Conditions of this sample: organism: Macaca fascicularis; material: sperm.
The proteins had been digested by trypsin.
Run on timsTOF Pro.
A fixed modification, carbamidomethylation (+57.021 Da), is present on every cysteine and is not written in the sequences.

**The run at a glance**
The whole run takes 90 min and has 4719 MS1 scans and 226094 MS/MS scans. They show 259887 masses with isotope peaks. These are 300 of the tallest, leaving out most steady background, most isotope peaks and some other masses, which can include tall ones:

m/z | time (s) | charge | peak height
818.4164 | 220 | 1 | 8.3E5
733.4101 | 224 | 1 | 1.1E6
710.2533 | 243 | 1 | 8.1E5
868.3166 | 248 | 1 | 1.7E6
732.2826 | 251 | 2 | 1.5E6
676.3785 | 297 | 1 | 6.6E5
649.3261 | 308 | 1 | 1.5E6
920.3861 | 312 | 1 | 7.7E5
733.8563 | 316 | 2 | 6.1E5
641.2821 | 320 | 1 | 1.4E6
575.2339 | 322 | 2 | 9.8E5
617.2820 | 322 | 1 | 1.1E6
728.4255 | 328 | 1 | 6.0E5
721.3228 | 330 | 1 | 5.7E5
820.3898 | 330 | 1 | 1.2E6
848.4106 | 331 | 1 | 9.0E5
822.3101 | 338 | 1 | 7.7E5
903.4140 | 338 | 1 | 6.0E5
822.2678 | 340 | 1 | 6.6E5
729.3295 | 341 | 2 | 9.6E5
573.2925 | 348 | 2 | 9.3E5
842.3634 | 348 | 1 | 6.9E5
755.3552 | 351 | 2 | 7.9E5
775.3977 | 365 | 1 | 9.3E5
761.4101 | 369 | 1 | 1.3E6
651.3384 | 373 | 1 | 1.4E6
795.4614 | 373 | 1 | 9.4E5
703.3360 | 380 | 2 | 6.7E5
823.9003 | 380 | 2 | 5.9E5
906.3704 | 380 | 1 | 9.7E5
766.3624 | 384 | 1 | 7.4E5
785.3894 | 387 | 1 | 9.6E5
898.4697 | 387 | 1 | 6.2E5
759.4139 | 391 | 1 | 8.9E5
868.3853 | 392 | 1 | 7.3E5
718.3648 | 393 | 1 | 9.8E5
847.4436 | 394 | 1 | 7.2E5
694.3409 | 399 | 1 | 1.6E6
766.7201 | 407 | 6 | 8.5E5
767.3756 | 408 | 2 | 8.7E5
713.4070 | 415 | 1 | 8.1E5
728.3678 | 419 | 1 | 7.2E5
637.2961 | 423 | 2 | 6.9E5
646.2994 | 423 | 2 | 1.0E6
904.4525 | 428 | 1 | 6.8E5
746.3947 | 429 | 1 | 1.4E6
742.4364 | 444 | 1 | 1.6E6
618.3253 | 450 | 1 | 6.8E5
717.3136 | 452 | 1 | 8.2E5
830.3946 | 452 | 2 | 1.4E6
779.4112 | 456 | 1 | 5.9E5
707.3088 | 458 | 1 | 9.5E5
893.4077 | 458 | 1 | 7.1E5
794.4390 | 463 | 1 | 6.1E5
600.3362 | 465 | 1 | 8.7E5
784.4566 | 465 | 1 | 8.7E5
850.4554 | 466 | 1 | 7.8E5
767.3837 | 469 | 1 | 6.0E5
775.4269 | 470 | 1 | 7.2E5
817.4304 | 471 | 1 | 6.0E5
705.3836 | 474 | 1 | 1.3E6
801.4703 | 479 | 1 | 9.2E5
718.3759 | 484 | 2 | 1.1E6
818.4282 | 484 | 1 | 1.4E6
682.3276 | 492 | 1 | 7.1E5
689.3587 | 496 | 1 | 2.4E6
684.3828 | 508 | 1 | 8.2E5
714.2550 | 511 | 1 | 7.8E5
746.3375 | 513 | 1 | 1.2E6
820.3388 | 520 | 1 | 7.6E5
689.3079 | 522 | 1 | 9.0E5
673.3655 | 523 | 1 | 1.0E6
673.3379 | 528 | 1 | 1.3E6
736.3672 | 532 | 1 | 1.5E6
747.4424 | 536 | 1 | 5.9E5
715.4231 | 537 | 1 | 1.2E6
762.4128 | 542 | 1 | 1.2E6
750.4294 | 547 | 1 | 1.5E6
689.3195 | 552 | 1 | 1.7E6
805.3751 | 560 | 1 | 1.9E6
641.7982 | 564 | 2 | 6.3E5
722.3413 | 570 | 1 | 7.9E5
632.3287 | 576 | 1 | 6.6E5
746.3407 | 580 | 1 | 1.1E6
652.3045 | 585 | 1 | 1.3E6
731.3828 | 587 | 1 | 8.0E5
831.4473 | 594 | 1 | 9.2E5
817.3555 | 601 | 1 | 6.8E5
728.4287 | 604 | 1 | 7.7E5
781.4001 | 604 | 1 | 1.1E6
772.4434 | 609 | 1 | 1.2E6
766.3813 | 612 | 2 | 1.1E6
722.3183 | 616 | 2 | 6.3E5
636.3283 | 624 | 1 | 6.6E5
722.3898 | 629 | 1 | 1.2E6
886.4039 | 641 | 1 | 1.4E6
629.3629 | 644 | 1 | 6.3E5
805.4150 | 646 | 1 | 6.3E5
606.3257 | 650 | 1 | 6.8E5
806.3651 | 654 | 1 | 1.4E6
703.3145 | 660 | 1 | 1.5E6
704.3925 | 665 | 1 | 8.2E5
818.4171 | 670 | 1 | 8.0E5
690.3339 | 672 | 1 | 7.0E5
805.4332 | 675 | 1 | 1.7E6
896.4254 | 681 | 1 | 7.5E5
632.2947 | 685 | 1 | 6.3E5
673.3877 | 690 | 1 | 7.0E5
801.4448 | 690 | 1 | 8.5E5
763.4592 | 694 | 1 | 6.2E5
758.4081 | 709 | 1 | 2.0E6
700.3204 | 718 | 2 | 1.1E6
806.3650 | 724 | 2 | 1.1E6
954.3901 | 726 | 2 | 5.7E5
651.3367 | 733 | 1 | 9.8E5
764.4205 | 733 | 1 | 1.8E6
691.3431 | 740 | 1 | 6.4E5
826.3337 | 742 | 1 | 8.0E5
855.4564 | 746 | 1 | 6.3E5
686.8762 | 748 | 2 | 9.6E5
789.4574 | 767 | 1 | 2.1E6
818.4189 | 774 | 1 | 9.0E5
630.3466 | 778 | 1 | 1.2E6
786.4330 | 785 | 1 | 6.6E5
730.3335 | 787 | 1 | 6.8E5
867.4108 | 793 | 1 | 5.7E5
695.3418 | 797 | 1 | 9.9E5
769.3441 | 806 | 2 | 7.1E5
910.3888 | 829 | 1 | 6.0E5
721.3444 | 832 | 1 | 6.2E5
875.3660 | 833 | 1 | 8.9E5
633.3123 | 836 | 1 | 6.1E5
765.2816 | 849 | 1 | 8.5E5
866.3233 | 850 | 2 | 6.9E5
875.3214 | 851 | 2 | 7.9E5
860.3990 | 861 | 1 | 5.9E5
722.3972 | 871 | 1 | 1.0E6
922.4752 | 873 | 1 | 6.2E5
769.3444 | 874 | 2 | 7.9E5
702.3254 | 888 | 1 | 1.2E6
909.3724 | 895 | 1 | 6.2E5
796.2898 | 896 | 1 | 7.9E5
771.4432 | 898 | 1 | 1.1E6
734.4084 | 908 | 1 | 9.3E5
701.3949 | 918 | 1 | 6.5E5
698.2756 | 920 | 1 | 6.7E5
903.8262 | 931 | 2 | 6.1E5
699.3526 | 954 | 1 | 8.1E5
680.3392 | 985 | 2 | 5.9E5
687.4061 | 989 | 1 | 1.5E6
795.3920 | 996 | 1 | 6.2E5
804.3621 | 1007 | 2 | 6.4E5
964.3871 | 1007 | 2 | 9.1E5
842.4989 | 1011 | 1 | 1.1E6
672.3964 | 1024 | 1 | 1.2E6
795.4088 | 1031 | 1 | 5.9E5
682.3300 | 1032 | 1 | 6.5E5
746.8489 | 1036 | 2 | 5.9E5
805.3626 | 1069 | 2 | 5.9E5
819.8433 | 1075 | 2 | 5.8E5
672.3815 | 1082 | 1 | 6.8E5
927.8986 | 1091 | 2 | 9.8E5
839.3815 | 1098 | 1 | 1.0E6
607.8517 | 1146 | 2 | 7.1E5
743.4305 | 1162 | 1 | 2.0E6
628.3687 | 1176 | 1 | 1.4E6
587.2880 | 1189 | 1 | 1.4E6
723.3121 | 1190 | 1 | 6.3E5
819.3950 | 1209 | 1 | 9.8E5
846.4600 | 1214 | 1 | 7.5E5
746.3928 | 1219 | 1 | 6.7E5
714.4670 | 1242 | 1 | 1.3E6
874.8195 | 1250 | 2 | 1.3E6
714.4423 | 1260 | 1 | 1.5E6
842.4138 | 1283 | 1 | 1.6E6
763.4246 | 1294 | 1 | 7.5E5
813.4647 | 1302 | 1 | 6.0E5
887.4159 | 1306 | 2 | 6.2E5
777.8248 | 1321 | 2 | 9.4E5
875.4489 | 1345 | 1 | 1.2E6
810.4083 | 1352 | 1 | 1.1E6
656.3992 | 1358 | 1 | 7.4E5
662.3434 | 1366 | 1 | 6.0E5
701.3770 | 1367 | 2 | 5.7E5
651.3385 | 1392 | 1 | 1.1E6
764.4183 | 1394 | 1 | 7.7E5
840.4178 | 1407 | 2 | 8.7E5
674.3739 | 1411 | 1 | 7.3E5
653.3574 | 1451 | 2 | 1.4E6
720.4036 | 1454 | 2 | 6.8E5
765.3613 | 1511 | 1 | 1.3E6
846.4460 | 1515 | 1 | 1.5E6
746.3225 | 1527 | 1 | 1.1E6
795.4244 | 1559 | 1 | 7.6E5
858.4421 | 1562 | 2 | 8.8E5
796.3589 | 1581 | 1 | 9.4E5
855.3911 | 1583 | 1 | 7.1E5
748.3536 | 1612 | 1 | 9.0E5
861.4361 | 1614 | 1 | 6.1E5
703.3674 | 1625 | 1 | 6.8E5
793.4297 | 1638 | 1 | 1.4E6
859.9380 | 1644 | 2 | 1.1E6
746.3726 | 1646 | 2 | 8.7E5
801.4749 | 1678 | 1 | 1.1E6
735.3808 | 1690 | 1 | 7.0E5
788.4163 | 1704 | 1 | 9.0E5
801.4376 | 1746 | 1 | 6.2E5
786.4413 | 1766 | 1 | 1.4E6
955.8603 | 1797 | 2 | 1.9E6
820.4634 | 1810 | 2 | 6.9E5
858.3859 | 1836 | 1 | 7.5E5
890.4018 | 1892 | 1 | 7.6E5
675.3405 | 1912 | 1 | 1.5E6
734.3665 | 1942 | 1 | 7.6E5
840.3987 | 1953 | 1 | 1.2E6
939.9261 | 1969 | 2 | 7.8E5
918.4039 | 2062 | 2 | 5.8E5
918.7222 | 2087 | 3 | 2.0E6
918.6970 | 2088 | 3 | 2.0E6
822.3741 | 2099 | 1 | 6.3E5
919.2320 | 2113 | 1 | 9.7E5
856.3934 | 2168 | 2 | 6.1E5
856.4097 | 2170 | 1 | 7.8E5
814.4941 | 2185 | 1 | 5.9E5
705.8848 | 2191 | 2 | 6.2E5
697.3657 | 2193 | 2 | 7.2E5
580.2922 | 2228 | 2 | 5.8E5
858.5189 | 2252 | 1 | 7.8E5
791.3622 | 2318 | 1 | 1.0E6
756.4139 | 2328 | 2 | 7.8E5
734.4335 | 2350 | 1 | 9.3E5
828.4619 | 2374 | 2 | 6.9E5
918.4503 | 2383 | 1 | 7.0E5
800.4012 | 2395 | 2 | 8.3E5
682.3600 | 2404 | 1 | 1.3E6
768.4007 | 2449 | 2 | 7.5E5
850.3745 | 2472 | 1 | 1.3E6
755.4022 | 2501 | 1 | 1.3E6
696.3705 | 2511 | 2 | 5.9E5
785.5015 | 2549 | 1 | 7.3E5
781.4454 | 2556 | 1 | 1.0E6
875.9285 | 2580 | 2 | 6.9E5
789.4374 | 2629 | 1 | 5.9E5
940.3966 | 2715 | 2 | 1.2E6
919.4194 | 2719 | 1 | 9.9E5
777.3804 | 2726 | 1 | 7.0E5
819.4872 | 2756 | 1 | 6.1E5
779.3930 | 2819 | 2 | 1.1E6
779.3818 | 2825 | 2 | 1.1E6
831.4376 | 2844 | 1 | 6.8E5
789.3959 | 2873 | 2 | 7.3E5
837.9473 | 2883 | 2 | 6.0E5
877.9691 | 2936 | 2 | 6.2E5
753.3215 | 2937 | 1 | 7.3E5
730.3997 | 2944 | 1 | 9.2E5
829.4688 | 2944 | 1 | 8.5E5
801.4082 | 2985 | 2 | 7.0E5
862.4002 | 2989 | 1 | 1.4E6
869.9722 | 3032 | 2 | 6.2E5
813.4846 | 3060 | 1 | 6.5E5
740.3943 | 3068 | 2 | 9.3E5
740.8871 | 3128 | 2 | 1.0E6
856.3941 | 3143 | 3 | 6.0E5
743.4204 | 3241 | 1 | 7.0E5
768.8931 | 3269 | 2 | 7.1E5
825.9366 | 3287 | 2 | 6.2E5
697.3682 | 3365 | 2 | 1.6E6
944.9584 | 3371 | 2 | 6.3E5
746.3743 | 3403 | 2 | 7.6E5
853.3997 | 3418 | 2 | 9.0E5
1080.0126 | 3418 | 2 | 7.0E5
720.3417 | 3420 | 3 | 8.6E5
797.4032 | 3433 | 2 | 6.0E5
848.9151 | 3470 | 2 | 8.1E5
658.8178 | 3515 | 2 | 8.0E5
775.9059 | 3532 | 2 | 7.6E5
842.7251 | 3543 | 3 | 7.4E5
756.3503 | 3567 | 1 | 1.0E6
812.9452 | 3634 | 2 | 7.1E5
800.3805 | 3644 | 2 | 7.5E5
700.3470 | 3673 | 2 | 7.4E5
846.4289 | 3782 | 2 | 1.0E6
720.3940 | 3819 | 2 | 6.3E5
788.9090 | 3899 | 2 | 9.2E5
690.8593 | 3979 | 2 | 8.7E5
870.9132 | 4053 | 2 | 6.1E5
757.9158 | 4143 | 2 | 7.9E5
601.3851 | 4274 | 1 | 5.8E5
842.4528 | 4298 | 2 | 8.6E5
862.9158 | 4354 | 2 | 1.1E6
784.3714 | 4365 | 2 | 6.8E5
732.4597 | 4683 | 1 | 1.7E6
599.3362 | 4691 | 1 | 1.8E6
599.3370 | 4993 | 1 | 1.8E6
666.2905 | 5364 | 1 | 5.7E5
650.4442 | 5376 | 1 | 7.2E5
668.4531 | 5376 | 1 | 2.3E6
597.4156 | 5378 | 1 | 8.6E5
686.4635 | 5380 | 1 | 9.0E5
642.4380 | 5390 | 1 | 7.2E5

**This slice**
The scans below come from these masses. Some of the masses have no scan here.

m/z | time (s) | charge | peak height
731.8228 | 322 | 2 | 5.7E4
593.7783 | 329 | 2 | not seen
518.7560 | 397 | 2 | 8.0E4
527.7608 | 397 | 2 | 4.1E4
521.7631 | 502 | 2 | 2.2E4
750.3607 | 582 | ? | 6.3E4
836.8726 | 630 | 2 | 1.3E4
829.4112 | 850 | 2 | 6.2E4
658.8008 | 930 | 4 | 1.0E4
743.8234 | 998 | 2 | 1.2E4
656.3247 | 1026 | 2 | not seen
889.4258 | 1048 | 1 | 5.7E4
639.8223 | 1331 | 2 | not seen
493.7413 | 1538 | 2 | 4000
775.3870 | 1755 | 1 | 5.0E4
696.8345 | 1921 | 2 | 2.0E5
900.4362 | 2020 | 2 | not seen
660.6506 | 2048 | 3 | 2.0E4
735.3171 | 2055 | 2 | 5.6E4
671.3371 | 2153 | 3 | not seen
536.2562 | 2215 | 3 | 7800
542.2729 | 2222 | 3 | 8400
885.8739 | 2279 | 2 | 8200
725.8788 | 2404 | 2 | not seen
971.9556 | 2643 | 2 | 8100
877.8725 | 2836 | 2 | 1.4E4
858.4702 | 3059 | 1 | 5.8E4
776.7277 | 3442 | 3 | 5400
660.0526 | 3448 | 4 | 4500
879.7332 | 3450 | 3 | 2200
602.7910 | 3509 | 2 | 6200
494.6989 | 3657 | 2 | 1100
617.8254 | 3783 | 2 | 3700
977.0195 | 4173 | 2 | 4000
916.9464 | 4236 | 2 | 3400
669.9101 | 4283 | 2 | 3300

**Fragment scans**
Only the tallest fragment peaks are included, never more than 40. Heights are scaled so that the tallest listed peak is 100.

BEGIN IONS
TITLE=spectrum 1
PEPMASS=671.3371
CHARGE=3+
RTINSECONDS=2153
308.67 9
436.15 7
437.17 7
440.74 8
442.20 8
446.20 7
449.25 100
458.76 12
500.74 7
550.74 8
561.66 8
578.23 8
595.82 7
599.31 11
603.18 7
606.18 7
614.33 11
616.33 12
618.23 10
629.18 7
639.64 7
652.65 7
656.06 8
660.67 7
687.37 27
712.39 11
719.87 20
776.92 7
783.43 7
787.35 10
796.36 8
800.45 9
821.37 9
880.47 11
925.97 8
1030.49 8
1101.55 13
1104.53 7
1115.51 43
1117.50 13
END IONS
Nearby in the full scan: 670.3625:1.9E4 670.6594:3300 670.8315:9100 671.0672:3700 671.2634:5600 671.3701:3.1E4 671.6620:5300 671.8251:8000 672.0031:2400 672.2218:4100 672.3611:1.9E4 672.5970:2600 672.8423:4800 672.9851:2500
Identified fragments:
mz,ion
616.33,y_5
308.67,y_5++
800.45,y_7 +AL
449.25,y_8++ +P
719.87,y_13++
500.74,b_9++
1115.51,b_10 +D
599.31,y_5-NH3
712.39,y_6-NH3
783.43,y_7-NH3
880.47,y_8-NH3
440.74,y_8-NH3++
ID: MATNRPDTLDPALMRPGR - probable

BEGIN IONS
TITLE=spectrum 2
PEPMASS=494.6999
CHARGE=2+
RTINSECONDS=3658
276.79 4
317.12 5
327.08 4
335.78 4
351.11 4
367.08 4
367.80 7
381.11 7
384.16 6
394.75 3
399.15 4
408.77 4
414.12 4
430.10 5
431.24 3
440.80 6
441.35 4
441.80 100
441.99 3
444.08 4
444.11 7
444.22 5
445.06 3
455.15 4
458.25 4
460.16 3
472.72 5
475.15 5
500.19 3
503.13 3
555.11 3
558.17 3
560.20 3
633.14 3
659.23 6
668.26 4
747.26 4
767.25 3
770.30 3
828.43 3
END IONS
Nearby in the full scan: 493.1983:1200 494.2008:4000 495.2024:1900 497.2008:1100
Identified fragments: -
ID: none found

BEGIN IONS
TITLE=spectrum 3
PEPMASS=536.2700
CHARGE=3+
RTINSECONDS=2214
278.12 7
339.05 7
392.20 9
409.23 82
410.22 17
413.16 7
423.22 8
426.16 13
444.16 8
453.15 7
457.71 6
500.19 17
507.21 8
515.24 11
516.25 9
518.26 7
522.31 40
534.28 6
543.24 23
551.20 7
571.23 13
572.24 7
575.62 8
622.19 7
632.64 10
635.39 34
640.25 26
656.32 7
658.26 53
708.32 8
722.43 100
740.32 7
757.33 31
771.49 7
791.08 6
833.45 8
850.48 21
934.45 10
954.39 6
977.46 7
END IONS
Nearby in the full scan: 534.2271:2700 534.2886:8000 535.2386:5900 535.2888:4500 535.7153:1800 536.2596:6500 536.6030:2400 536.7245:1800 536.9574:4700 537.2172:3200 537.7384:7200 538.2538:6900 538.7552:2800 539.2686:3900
Identified fragments:
mz,ion
409.23,y_3 +PHR
522.31,y_4 +L
635.39,y_5 +I
722.43,y_6 +S
850.48,y_7 +Q
444.16,b_5
543.24,b_6 +V
658.26,b_7 +D
757.33,b_8 +V
392.20,y_3-NH3
833.45,y_7-NH3
426.16,b_5-H2O
640.25,b_7-H2O
ID: SAT(-18.01)DSVDVQSILPHR - outside chance; or S(-18.01)ATDSVDVQSILPHR - outside chance; or SATDS(-18.01)VDVQSILPHR - outside chance; or SATD(-18.01)SVDVQSILPHR - outside chance
The peaks do not settle the modification site.

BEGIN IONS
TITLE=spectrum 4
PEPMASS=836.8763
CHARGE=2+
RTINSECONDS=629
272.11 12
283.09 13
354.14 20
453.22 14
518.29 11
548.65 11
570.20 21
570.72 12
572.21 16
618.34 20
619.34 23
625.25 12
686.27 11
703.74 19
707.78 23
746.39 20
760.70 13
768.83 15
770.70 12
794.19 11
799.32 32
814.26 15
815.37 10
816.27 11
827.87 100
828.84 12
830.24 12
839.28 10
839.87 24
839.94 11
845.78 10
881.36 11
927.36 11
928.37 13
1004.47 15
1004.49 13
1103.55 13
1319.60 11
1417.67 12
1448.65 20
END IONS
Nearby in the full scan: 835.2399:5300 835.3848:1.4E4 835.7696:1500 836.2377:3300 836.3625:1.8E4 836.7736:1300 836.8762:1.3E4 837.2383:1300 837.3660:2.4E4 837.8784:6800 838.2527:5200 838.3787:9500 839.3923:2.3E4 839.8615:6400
Identified fragments:
mz,ion
618.34,y_5
746.39,y_6 +Q
1004.49,y_8 +EE
1103.55,y_9 +V
1448.65,y_12 +ETD
354.14,b_3 +HSE
570.20,b_5 +TD
927.36,b_8 +VEE
827.87,p-H2O++
ID: HSETDVEEQTQELK - probable

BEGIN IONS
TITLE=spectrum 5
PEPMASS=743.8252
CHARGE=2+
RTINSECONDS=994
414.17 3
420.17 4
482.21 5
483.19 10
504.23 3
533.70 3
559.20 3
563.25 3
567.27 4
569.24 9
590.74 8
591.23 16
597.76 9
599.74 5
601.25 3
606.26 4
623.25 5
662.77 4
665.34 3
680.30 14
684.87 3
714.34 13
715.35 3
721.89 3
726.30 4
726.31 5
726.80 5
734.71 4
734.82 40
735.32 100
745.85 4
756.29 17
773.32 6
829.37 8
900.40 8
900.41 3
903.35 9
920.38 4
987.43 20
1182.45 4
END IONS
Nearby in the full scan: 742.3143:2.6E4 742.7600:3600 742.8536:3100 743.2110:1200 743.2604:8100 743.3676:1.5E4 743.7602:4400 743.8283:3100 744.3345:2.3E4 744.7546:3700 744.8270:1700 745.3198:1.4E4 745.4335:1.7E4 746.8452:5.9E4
Identified fragments:
mz,ion
567.27,y_5
714.34,y_6 +F
829.37,y_7 +D
900.41,y_8 +A
987.43,y_9 +S
606.26,y_11++ +SH
773.32,b_7
920.38,b_8 +F
599.74,b_10++ +YD
597.76,y_11-NH3++
482.21,b_4-H2O
483.19,b_4-NH3
569.24,b_5-H2O
756.29,b_7-NH3
903.35,b_8-NH3
533.70,b_9-NH3++
590.74,b_10-H2O++
591.23,b_10-NH3++
734.82,p-H2O++
735.32,p-NH3++
ID: QFSHSADFYDAAK - secure

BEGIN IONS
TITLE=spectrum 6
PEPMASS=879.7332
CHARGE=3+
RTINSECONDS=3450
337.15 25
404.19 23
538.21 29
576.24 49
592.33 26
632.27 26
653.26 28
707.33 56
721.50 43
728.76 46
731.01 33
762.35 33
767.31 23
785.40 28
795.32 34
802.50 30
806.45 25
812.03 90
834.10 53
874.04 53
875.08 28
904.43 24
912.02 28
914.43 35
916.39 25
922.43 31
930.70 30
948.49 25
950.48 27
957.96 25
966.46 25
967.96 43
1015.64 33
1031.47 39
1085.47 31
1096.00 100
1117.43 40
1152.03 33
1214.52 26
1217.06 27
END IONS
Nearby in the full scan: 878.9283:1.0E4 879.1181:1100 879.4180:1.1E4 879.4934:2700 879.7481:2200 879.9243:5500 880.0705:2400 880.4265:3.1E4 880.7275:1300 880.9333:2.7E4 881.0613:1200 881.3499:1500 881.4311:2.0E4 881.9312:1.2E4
Identified fragments:
mz,ion
707.33,y_12++
922.43,y_16++
1031.47,y_18++ +MS
1217.06,y_21++ +DQQ
576.24,b_5
874.04,p-NH3+++
ID: GFDQQMSSMVIEHMASHGTQFLR - uncertain

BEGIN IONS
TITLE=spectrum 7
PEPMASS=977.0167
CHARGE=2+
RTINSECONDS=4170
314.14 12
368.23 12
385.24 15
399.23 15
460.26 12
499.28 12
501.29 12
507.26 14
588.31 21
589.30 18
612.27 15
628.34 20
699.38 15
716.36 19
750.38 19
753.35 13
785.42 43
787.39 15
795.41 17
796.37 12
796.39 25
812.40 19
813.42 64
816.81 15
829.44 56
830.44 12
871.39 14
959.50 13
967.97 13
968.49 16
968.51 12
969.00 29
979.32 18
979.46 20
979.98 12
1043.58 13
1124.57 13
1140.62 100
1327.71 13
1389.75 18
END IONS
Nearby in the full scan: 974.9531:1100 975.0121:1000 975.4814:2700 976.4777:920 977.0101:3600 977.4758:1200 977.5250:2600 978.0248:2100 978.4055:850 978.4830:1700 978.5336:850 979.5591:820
Identified fragments:
mz,ion
588.31,y_5
716.36,y_6 +Q
829.44,y_7 +L
1043.58,y_9 +TL
1140.62,y_10 +P
385.24,b_4
499.28,b_5 +N
813.42,b_7 +QW
812.40,y_7-NH3
795.41,b_7-H2O
796.39,b_7-NH3
968.51,p-NH3++
ID: SILANQWPTLLQDNALR - probable

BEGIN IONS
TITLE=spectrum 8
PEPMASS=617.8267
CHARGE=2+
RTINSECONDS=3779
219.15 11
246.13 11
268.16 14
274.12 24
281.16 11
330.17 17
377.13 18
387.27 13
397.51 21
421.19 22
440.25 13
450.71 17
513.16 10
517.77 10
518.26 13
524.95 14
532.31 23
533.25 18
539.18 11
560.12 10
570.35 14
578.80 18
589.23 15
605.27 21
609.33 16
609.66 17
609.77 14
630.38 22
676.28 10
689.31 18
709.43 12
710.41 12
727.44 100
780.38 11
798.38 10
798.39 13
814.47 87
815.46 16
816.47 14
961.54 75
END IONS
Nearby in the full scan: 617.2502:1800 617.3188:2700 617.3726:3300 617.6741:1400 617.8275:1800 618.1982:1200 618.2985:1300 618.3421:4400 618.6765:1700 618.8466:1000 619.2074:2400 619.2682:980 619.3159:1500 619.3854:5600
Identified fragments:
mz,ion
387.27,y_3 +VLR
630.38,y_6 +VGS
727.44,y_7 +P
814.47,y_8 +S
961.54,y_9 +F
274.12,b_2 +LC
421.19,b_3 +F
605.27,b_5 +SP
709.43,y_7-H2O
710.41,y_7-NH3
246.13,a_2
609.33,p-NH3++
440.25,int PVGSV
ID: LCFSPVGSVLR - secure

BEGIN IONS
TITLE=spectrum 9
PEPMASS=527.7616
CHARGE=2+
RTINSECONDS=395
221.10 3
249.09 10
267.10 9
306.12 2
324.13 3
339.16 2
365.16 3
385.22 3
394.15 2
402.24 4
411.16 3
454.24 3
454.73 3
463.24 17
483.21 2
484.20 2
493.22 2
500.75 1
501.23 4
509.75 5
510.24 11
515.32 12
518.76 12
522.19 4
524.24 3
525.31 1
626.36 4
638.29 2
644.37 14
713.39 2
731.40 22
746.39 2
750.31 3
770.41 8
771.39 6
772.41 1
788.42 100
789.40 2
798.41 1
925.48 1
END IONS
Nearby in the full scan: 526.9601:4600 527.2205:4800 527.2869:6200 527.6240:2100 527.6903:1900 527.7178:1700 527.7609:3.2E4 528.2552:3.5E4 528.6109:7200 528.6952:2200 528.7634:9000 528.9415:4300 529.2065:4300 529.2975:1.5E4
Identified fragments:
mz,ion
402.24,y_3 +NLR
515.32,y_4 +L
644.37,y_5 +E
731.40,y_6 +S
788.42,y_7 +G
925.48,y_8 +H
463.24,y_8++
267.10,b_2 +EH
324.13,b_3 +G
411.16,b_4 +S
385.22,y_3-NH3
626.36,y_5-H2O
713.39,y_6-H2O
770.41,y_7-H2O
771.39,y_7-NH3
454.24,y_8-H2O++
454.73,y_8-NH3++
249.09,b_2-H2O
306.12,b_3-H2O
522.19,b_5-H2O
518.76,p-H2O++
ID: EHGSELNLR - secure

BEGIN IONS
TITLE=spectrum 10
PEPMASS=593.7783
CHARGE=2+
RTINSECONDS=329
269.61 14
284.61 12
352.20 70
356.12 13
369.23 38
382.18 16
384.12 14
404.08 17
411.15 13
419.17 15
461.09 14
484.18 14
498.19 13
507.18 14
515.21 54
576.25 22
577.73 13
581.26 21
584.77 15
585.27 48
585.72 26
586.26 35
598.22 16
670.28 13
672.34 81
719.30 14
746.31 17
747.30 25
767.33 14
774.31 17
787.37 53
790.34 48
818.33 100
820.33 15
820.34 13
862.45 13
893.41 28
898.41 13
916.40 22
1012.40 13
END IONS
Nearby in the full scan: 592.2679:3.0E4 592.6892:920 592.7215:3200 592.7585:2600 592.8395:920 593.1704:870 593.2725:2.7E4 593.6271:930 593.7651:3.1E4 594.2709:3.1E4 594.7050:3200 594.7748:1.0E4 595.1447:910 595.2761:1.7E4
Identified fragments:
mz,ion
369.23,y_3 +PPR
672.34,y_6 +MTA
787.37,y_7 +D
916.40,y_8 +E
515.21,b_4
747.30,b_6 +MT
818.33,b_7 +A
352.20,y_3-NH3
898.41,y_8-H2O
382.18,b_3-H2O
498.19,b_4-NH3
719.30,a_6
790.34,a_7
584.77,p-H2O++
585.27,p-NH3++
ID: NREDMTAPPR - secure

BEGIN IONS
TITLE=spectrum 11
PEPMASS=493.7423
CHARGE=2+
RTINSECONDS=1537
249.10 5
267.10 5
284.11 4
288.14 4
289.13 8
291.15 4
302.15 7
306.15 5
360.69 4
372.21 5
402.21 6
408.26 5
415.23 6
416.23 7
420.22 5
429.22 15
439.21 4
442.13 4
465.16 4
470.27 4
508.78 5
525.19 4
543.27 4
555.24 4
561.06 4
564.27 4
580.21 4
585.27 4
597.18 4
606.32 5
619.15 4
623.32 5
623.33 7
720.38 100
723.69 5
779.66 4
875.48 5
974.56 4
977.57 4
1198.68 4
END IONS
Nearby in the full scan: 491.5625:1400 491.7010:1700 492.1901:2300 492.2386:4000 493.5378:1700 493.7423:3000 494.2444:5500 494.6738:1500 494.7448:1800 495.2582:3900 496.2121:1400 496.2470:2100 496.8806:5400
Identified fragments:
mz,ion
306.15,y_2 +MR
623.32,y_5 +GFI
720.38,y_6 +P
360.69,y_6++
429.22,y_7++ +H
267.10,b_2 +EH
289.13,y_2-NH3
402.21,y_3-NH3
249.10,b_2-H2O
ID: EHPGFIMR - uncertain

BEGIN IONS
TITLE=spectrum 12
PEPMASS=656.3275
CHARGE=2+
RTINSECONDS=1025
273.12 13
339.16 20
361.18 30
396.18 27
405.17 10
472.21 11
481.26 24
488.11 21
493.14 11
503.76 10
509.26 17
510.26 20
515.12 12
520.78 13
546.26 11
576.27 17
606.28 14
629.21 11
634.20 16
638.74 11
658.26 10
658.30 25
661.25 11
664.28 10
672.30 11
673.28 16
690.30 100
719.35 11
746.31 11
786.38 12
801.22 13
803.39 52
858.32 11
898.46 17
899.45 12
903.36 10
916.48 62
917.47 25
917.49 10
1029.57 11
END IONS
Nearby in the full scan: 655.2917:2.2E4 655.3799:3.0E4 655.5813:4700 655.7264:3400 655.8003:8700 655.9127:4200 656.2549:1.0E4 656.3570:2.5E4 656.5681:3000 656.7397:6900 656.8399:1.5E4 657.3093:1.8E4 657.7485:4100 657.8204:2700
Identified fragments:
mz,ion
361.18,y_3 +GER
576.27,y_5 +SQ
690.30,y_6 +N
803.39,y_7 +I
916.48,y_8 +L
1029.57,y_9 +I
396.18,b_5
509.26,b_6 +L
472.21,y_4-NH3
672.30,y_6-H2O
673.28,y_6-NH3
898.46,y_8-H2O
899.45,y_8-NH3
273.12,int SQG
ID: GE(-18.01)GGILINSQGER - outside chance

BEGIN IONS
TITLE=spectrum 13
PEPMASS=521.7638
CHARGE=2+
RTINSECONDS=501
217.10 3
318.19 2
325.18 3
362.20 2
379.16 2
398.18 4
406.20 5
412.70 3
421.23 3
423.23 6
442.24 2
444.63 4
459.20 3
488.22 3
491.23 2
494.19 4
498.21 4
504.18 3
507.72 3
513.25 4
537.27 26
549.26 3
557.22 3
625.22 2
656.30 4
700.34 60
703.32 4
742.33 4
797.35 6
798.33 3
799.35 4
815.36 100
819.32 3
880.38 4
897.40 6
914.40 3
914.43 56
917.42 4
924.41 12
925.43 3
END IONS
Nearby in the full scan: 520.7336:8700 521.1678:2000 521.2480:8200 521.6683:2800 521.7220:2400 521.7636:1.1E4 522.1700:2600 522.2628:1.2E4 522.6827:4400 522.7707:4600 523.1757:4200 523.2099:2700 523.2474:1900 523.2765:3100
Identified fragments:
mz,ion
423.23,y_3 +TFR
537.27,y_4 +N
700.34,y_5 +Y
815.36,y_6 +D
914.43,y_7 +V
406.20,y_3-NH3
797.35,y_6-H2O
798.33,y_6-NH3
897.40,y_7-NH3
325.18,b_3-H2O
513.25,p-NH3++
379.16,int YNT
494.19,int DYNT
ID: KVDYNTFR - secure

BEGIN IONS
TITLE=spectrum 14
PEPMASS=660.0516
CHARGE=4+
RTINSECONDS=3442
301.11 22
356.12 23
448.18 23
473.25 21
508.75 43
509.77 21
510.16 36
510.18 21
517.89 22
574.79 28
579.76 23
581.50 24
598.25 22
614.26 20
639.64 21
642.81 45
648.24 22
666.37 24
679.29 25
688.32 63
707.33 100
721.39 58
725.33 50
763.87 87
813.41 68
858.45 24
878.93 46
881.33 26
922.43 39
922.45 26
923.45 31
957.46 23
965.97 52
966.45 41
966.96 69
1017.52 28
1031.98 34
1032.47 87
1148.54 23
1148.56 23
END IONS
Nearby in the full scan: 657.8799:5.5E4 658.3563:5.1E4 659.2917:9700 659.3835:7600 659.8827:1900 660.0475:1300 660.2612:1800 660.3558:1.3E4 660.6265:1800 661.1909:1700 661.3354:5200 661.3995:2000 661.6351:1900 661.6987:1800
Identified fragments:
mz,ion
721.39,y_6
858.45,y_7 +H
473.25,y_8++ +S
508.75,y_9++ +A
642.81,y_11++ +HM
707.33,y_12++ +E
763.87,y_13++ +I
813.41,y_14++ +V
878.93,y_15++ +M
922.45,y_16++ +S
965.97,y_17++ +S
448.18,b_4
881.33,b_8
957.46,y_17-NH3++
ID: GFDQQMSSMVIEHMASHGTQFLR - secure

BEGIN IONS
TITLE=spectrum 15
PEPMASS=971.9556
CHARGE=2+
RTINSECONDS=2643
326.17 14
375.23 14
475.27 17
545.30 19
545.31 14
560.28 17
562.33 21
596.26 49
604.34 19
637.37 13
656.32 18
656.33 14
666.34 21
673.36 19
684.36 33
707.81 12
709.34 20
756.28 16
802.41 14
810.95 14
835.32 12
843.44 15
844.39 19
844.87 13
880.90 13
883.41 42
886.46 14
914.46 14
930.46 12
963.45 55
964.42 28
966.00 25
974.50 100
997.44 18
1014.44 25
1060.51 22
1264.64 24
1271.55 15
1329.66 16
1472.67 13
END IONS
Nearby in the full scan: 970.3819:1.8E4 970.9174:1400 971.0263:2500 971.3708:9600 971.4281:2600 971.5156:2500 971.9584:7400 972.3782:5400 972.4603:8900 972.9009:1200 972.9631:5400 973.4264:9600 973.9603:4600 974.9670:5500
Identified fragments:
mz,ion
596.26,y_4
709.34,y_5 +I
883.41,y_7 +SS
1014.44,y_8 +M
844.39,y_14++
545.30,b_6
673.36,b_7 +Q
1060.51,b_10 +QQM
656.33,b_7-NH3
1329.66,b_13-H2O
963.45,p-NH3++
ID: ALAFAAQQQMSSIEYER - probable

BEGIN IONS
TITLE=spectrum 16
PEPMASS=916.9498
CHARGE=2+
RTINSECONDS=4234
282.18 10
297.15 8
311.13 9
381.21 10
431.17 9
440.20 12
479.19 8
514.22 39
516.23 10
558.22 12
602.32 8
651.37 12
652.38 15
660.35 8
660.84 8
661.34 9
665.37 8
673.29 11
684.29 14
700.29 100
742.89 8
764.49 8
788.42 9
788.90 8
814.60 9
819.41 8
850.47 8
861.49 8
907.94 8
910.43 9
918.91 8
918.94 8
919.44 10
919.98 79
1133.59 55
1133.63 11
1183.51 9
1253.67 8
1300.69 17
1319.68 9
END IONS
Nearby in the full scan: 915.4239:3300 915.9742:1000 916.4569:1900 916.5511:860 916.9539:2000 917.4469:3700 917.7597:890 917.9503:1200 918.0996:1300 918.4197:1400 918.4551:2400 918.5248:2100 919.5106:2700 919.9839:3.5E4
Identified fragments:
mz,ion
651.37,y_5
850.47,y_7 +QA
1133.59,y_9 +PW
1319.68,y_10 +W
660.35,y_10++
514.22,b_6
700.29,b_7 +W
311.13,b_4-H2O
907.94,p-H2O++
660.84,y_10++ iso1
661.34,y_10++ iso2
ID: DAAAGQWPWQASLLYR - probable

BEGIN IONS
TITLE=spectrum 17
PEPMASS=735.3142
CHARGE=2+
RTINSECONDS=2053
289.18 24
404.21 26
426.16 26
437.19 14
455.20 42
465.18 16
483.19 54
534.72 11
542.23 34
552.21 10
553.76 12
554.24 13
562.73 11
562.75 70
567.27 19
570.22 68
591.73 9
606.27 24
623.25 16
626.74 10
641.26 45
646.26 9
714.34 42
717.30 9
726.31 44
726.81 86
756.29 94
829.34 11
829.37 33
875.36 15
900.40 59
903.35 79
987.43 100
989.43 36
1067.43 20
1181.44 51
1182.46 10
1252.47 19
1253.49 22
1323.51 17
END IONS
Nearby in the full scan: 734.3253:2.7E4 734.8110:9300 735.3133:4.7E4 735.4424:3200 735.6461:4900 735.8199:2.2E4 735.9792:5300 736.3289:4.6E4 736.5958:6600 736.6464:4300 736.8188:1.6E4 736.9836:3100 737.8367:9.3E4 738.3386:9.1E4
Against scan 5, the neutral mass is about 17.02 Da lighter. Recurring here: scan 5's y_5, y_6, y_7, y_8, y_9 and y_11++. Moved by the same mass: that scan's b_7 to 756.29, b_8 to 903.35.
Identified fragments:
mz,ion
289.18,y_3 +AAK
404.21,y_4 +D
567.27,y_5 +Y
714.34,y_6 +F
829.37,y_7 +D
900.40,y_8 +A
987.43,y_9 +S
562.75,y_10++ +H
606.27,y_11++ +S
483.19,b_4
570.22,b_5 +S
641.26,b_6 +A
756.29,b_7 +D
903.35,b_8 +F
1181.44,b_10 +YD
1252.47,b_11 +A
626.74,b_11++
1323.51,b_12 +A
554.24,y_10-NH3++
465.18,b_4-H2O
552.21,b_5-H2O
623.25,b_6-H2O
455.20,a_4
542.23,a_5
875.36,a_8
726.31,p-H2O++
726.81,p-NH3++
426.16,int DFY
ID: (-17.03)-QFSHSADFYDAAK - secure

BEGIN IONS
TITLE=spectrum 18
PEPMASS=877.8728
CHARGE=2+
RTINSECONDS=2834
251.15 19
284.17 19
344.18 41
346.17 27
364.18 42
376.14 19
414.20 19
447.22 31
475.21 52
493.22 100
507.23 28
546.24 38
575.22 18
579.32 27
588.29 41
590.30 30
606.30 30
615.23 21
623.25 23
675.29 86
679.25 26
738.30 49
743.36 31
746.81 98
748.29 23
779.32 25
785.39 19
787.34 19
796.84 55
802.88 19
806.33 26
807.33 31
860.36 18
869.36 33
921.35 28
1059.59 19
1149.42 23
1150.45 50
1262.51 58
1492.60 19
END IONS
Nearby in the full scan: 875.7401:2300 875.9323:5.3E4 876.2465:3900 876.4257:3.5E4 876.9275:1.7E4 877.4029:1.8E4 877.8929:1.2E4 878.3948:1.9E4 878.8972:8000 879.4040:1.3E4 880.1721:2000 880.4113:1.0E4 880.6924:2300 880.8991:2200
Identified fragments:
mz,ion
284.17,y_2 +HK
546.24,y_4 +MM
675.29,y_5 +E
806.33,y_6 +M
921.35,y_7 +D
1149.42,y_9 +NN
575.22,y_9++
1262.51,y_10 +L
1492.60,y_12 +TE
746.81,y_12++
364.18,b_3 +YVT
493.22,b_4 +E
606.30,b_5 +L
623.25,y_10-NH3++
738.30,y_12-NH3++
787.34,y_13-H2O++
346.17,b_3-H2O
475.21,b_4-H2O
588.29,b_5-H2O
869.36,p-NH3++
344.18,int TEL
ID: YVTELNNDMEMMHK - secure

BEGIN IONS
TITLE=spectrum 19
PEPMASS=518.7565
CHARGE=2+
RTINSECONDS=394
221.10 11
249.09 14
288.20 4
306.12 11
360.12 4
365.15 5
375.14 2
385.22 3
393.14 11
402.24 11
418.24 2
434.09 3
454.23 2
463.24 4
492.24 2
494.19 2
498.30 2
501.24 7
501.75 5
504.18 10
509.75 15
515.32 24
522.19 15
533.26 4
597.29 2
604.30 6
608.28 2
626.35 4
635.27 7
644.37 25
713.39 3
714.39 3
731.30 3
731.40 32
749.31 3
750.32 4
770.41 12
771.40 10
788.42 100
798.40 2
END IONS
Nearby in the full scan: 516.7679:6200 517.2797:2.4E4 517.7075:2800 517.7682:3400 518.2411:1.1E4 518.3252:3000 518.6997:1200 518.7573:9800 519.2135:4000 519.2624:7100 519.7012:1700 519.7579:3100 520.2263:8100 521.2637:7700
Relative to scan 9, the neutral mass is about 18.01 Da lighter. Shared peaks include scan 9's y_3, y_4, y_5, y_6, y_7 and y_8++. Shifted by that mass: that scan's b_2 to 249.09, b_3 to 306.12, b_4 to 393.14.
Identified fragments:
mz,ion
288.20,y_2 +LR
402.24,y_3 +N
515.32,y_4 +L
644.37,y_5 +E
731.40,y_6 +S
788.42,y_7 +G
463.24,y_8++ +H
249.09,b_2 +(-18.01)-EH
306.12,b_3 +G
393.14,b_4 +S
522.19,b_5 +E
635.27,b_6 +L
749.31,b_7 +N
385.22,y_3-NH3
498.30,y_4-NH3
626.35,y_5-H2O
713.39,y_6-H2O
770.41,y_7-H2O
771.40,y_7-NH3
454.23,y_8-H2O++
375.14,b_4-H2O
504.18,b_5-H2O
731.30,b_7-H2O
221.10,a_2
365.15,a_4
494.19,a_5
509.75,p-H2O++
ID: (-18.01)-EHGSELNLR - probable

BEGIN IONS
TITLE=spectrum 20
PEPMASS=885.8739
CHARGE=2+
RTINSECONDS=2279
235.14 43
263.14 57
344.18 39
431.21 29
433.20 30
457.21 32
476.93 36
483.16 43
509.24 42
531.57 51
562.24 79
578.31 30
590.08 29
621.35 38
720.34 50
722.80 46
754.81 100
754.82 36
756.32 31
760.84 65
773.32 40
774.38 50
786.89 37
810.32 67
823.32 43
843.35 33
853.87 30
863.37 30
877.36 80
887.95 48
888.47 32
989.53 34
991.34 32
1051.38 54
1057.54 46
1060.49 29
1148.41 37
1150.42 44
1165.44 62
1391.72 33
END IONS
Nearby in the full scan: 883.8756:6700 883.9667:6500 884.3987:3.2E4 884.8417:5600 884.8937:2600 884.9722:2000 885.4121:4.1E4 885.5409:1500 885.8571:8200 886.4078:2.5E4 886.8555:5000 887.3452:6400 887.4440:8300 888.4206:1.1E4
Compared with scan 18, this peptide measures about 16.00 Da heavier. Moved by the same mass, divided by the ion's charge: scan 18's y_4 to 562.24, y_9 to 1165.44, y_12++ to 754.81.
Identified fragments:
mz,ion
431.21,y_3 +M(+15.99)HK
562.24,y_4 +M
1051.38,y_8
1165.44,y_9 +N
754.81,y_12++ +TEL
263.14,b_2 +YV
1148.41,y_9-NH3
877.36,p-NH3++
344.18,int TEL
ID: YVTELNNDMEMM(+15.99)HK - uncertain

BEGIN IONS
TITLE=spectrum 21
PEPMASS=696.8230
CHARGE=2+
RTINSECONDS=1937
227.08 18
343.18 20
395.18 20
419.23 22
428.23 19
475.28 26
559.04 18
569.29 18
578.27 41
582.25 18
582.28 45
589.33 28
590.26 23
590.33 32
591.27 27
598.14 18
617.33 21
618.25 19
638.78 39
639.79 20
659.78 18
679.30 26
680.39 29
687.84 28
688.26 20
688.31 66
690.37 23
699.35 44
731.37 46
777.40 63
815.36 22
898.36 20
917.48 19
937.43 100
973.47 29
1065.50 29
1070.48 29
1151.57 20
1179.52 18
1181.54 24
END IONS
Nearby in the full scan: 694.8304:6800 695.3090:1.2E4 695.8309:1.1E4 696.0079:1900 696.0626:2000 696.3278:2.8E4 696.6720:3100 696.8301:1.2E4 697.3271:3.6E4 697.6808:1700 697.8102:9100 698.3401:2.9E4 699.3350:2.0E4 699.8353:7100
Identified fragments:
mz,ion
475.28,y_4
589.33,y_5 +N
690.37,y_6 +T
777.40,y_7 +S
937.43,y_8 +C
1065.50,y_9 +Q
1179.52,y_10 +N
590.26,y_10++
638.78,y_11-NH3++
688.31,p-NH3++
ID: VNNQCSTNSLQK - secure

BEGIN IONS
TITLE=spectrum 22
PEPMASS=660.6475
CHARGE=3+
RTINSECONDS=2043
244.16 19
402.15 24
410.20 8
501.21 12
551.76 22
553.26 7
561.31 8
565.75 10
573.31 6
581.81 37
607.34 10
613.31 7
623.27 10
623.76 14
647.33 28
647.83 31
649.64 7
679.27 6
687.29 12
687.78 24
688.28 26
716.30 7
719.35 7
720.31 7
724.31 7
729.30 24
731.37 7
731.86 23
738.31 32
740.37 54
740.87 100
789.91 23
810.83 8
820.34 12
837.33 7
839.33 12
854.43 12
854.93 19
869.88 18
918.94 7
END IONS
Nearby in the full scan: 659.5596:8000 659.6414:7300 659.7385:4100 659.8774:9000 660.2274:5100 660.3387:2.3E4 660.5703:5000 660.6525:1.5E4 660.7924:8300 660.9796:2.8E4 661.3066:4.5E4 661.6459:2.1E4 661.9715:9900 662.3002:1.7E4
Identified fragments:
mz,ion
581.81,y_9++
647.33,y_10++ +M
740.37,y_11++ +W
789.91,y_12++ +V
854.43,y_13++ +E
918.94,y_14++ +E
402.15,b_3 +(+42.01)-TEE
501.21,b_4 +V
687.29,b_5 +W
731.37,y_11-H2O++
731.86,y_11-NH3++
647.83,y_10++ iso1
854.93,y_13++ iso1
ID: (+42.01)-TEEVWMGTWRPHRPR - favoured

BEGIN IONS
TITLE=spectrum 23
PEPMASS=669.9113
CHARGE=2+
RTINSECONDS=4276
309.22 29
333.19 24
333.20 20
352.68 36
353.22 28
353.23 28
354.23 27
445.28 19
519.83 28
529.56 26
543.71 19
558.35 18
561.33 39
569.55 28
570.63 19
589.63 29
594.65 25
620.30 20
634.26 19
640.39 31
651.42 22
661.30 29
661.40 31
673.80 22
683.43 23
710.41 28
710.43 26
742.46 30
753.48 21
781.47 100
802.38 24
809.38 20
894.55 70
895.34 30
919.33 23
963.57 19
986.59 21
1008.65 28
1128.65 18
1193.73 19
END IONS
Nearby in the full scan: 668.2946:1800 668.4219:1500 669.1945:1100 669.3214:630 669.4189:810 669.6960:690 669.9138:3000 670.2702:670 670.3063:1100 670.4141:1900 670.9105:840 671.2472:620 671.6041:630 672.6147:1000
Identified fragments:
mz,ion
445.28,y_5
558.35,y_6 +I
742.46,y_8 +LA
986.59,y_10 +PF
353.23,b_3 +PVR
710.43,b_6 +PFL
781.47,b_7 +A
894.55,b_8 +I
561.33,b_11++ +LGG
661.40,p-NH3++
ID: PVRPFLAILGGAK - favoured

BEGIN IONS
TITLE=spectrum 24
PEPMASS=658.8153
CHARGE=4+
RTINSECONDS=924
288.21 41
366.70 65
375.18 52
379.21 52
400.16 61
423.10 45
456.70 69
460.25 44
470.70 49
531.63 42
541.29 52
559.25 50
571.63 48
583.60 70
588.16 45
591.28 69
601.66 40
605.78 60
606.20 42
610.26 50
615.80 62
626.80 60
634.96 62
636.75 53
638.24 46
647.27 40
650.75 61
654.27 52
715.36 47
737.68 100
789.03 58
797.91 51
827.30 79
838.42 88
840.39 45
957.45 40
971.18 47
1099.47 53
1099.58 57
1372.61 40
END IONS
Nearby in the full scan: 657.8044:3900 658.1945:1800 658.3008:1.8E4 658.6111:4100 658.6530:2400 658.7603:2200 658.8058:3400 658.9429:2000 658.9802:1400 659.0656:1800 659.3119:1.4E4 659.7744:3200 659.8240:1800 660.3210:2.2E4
Identified fragments: -
ID: not identified

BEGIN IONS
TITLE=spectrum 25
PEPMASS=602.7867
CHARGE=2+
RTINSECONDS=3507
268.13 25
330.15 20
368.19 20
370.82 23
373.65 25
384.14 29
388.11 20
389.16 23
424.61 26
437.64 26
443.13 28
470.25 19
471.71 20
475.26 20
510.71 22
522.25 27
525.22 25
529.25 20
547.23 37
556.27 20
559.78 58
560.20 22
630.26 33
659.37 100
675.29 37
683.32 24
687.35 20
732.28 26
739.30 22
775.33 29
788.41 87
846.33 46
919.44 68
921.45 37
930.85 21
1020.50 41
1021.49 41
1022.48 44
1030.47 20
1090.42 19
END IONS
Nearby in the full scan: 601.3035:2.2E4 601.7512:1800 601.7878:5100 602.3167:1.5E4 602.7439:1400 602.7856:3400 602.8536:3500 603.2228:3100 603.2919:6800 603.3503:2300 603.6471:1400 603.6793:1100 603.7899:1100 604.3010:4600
Identified fragments:
mz,ion
659.37,y_6
788.41,y_7 +E
919.44,y_8 +M
1020.50,y_9 +T
732.28,b_7
846.33,b_8 +N
268.13,b_3-H2O
330.15,int PTM
ID: SPTMEEGNIVK - secure

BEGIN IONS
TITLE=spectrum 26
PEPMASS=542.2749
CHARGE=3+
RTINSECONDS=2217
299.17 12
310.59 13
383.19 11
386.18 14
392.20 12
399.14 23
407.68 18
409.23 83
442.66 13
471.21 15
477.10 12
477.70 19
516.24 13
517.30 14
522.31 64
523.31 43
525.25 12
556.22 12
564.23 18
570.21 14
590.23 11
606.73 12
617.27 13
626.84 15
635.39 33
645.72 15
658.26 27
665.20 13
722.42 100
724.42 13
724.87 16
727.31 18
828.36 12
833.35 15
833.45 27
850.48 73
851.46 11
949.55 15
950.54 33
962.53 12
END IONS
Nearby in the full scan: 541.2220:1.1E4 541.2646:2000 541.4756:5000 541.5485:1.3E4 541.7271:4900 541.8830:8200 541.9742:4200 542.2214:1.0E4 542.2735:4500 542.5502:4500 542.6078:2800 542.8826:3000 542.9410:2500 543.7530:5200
Identified fragments:
mz,ion
409.23,y_3 +PHR
522.31,y_4 +L
635.39,y_5 +I
722.42,y_6 +S
850.48,y_7 +Q
949.55,y_8 +V
392.20,y_3-NH3
833.45,y_7-NH3
724.87,y_13-H2O++
658.26,b_7-H2O
ID: SATDSVDVQSILPHR - probable

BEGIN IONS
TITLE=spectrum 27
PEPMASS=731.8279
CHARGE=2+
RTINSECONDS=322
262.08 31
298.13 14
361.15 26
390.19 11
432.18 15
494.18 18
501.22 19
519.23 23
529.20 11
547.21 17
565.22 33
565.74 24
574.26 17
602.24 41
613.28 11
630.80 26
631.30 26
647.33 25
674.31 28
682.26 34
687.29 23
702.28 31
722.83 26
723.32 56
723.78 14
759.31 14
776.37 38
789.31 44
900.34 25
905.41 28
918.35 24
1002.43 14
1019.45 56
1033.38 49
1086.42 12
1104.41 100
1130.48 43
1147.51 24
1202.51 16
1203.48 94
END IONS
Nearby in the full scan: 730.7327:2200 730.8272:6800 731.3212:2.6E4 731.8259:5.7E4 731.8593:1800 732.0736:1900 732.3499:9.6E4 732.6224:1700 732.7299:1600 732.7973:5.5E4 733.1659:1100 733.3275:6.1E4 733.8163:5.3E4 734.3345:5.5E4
Identified fragments:
mz,ion
390.19,y_3 +ENK
519.23,y_4 +E
647.33,y_5 +K
776.37,y_6 +E
905.41,y_7 +E
1019.45,y_8 +N
1147.51,y_9 +Q
574.26,y_9++
630.80,y_10++ +L
674.31,y_11++ +S
687.29,b_6
1202.51,b_10
501.22,y_4-H2O
1002.43,y_8-NH3
1130.48,y_9-NH3
565.74,y_9-NH3++
298.13,b_3-H2O
722.83,p-H2O++
723.32,p-NH3++
631.30,y_10++ iso1
ID: DSLQNEEKEENK - secure

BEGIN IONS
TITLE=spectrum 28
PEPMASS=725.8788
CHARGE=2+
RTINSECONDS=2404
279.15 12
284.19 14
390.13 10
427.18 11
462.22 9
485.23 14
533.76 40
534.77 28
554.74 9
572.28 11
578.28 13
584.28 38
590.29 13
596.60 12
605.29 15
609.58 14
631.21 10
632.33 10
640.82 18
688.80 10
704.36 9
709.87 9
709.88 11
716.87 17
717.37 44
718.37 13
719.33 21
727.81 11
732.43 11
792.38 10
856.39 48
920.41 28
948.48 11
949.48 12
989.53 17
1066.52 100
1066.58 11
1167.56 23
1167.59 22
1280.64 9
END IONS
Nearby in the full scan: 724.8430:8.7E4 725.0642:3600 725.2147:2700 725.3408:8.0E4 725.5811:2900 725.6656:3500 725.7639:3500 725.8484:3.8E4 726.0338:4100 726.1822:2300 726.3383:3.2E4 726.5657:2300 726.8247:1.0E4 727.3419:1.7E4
Identified fragments:
mz,ion
590.29,y_4
719.33,y_5 +E
856.39,y_6 +H
485.23,y_7++ +I
1066.52,y_8 +P
533.76,y_8++
1167.59,y_9 +T
584.28,y_9++
1280.64,y_10 +I
640.82,y_10++
284.19,b_3 +GII
732.43,b_7
989.53,b_9 +EQ
572.28,y_4-H2O
632.33,y_10-NH3++
716.87,p-H2O++
717.37,p-NH3++
605.29,int PIHEQ
ID: GIITPIHEQWEK - secure

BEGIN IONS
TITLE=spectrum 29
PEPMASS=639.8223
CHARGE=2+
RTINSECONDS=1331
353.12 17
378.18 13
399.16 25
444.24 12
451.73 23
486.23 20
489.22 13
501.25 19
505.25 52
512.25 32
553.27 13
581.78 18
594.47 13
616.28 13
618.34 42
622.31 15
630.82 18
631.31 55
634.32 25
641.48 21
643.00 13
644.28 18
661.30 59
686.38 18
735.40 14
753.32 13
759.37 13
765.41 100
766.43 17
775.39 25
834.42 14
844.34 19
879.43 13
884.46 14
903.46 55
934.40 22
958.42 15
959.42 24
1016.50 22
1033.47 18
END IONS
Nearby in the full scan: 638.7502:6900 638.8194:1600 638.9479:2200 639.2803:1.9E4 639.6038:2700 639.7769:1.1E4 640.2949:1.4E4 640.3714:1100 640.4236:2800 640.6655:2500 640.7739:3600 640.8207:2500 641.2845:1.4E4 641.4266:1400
Identified fragments:
mz,ion
505.25,y_5
618.34,y_6 +I
765.41,y_7 +F
451.73,y_8++ +H
1016.50,y_9 +N
661.30,b_5
1033.47,b_9
884.46,y_8-H2O
581.78,y_10-NH3++
644.28,b_5-NH3
958.42,b_8-H2O
959.42,b_8-NH3
630.82,p-H2O++
631.31,p-NH3++
512.25,int NHFI
ID: VYNHFISDGVK - secure

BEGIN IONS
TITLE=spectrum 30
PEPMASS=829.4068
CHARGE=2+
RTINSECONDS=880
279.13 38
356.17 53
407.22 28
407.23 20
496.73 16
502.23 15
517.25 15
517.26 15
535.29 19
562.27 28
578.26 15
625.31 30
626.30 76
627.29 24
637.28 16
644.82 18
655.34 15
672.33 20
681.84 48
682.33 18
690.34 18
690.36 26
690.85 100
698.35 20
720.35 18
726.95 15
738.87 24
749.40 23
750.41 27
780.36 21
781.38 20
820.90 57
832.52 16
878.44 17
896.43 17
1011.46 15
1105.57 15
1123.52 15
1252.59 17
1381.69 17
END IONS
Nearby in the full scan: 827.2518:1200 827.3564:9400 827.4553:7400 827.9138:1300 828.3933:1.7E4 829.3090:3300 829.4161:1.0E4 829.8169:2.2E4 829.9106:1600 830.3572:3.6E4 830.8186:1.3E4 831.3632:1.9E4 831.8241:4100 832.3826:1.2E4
Identified fragments:
mz,ion
279.13,y_2 +PY
407.22,y_3 +K
535.29,y_4 +Q
749.40,y_6 +TI
878.44,y_7 +E
720.35,y_12++
356.17,b_3 +AFH
780.36,b_7
1123.52,b_10 +ETI
562.27,b_10++
626.30,b_11++ +Q
690.36,b_12++ +K
738.87,b_13++ +P
625.31,b_6-H2O
496.73,b_9-H2O++
681.84,b_12-NH3++
820.90,p-NH3++
ID: AFHSSLHETIQKPY - favoured

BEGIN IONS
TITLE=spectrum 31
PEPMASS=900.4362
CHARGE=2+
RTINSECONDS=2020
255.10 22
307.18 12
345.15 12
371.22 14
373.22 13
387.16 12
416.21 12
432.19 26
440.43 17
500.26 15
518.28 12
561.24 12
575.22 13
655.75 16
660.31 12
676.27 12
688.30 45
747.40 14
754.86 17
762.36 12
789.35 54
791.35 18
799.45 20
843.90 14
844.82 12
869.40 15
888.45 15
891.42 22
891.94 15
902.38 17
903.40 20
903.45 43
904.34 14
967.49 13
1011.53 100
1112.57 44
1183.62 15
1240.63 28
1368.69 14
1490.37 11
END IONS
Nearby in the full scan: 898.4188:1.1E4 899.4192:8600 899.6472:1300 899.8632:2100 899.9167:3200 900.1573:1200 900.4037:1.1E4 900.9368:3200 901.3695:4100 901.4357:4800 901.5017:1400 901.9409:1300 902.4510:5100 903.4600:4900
Identified fragments:
mz,ion
518.28,y_4
799.45,y_7 +PAI
1011.53,y_9 +PD
1112.57,y_10 +T
1183.62,y_11 +A
1240.63,y_12 +G
1368.69,y_14 +GA
843.90,y_17++ +CAS
345.15,b_3 +LCA
432.19,b_4 +S
688.30,b_8
789.35,b_9 +T
371.22,y_3-H2O
500.26,y_4-H2O
891.42,p-H2O++
891.94,p-NH3++
ID: LCASGAGATPDPAIEEIK - secure

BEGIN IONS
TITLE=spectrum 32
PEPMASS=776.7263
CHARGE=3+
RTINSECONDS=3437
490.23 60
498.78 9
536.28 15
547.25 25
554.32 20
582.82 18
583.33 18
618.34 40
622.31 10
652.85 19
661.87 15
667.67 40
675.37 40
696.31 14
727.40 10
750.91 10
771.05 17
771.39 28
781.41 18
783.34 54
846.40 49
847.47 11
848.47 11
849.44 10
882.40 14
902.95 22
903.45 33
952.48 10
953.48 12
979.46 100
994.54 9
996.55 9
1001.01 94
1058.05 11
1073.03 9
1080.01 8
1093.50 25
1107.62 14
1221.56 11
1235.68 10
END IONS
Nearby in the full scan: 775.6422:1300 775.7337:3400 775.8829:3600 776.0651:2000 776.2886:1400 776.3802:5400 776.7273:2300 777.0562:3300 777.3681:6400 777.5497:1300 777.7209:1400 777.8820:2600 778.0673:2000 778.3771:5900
Identified fragments:
mz,ion
536.28,y_4
696.31,y_5 +C
783.34,y_6 +S
882.40,y_7 +V
979.46,y_8 +P
490.23,y_8++
1093.50,y_9 +N
547.25,y_9++
1221.56,y_11 +GA
847.47,b_8
994.54,b_9 +F
1107.62,b_10 +L
554.32,b_10++
582.82,b_11++ +G
1235.68,b_12 +A
618.34,b_12++
675.37,b_13++ +N
771.05,p-NH3+++
583.33,b_11++ iso1
771.39,p-NH3+++ iso1
848.47,b_8 iso1
ID: APPRPQLSFLGANPVSCDFVR - secure

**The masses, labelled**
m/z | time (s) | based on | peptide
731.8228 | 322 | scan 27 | DSLQNEEKEENK
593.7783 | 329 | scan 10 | NREDMTAPPR
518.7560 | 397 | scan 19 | (-18.01)-EHGSELNLR
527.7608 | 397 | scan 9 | EHGSELNLR
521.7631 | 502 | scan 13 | KVDYNTFR
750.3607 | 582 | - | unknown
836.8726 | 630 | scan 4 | HSETDVEEQTQELK
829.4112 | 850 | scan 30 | AFHSSLHETIQKPY (uncertain)
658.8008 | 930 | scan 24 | unknown
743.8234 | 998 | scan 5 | QFSHSADFYDAAK
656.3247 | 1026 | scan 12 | GE(-18.01)GGILINSQGER (only a guess)
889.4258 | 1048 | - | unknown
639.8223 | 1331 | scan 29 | VYNHFISDGVK
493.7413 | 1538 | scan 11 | EHPGFIMR (only a guess)
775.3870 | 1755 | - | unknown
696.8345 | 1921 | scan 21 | VNNQCSTNSLQK
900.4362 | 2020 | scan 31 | LCASGAGATPDPAIEEIK
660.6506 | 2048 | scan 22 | (+42.01)-TEEVWMGTWRPHRPR (uncertain)
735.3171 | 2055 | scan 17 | (-17.03)-QFSHSADFYDAAK
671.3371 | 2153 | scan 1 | MATNRPDTLDPALMRPGR
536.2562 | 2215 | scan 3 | SAT(-18.01)DSVDVQSILPHR (only a guess)
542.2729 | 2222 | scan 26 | SATDSVDVQSILPHR
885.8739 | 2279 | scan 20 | YVTELNNDMEMM(+15.99)HK (uncertain)
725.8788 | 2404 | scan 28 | GIITPIHEQWEK
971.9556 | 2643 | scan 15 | ALAFAAQQQMSSIEYER
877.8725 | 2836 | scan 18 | YVTELNNDMEMMHK
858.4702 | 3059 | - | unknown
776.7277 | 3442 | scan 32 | APPRPQLSFLGANPVSCDFVR
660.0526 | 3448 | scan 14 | GFDQQMSSMVIEHMASHGTQFLR
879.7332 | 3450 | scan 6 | GFDQQMSSMVIEHMASHGTQFLR (uncertain)
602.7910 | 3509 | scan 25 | SPTMEEGNIVK
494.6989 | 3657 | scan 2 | unknown
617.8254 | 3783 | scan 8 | LCFSPVGSVLR
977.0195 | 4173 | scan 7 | SILANQWPTLLQDNALR
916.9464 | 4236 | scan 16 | DAAAGQWPWQASLLYR
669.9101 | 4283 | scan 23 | PVRPFLAILGGAK (uncertain)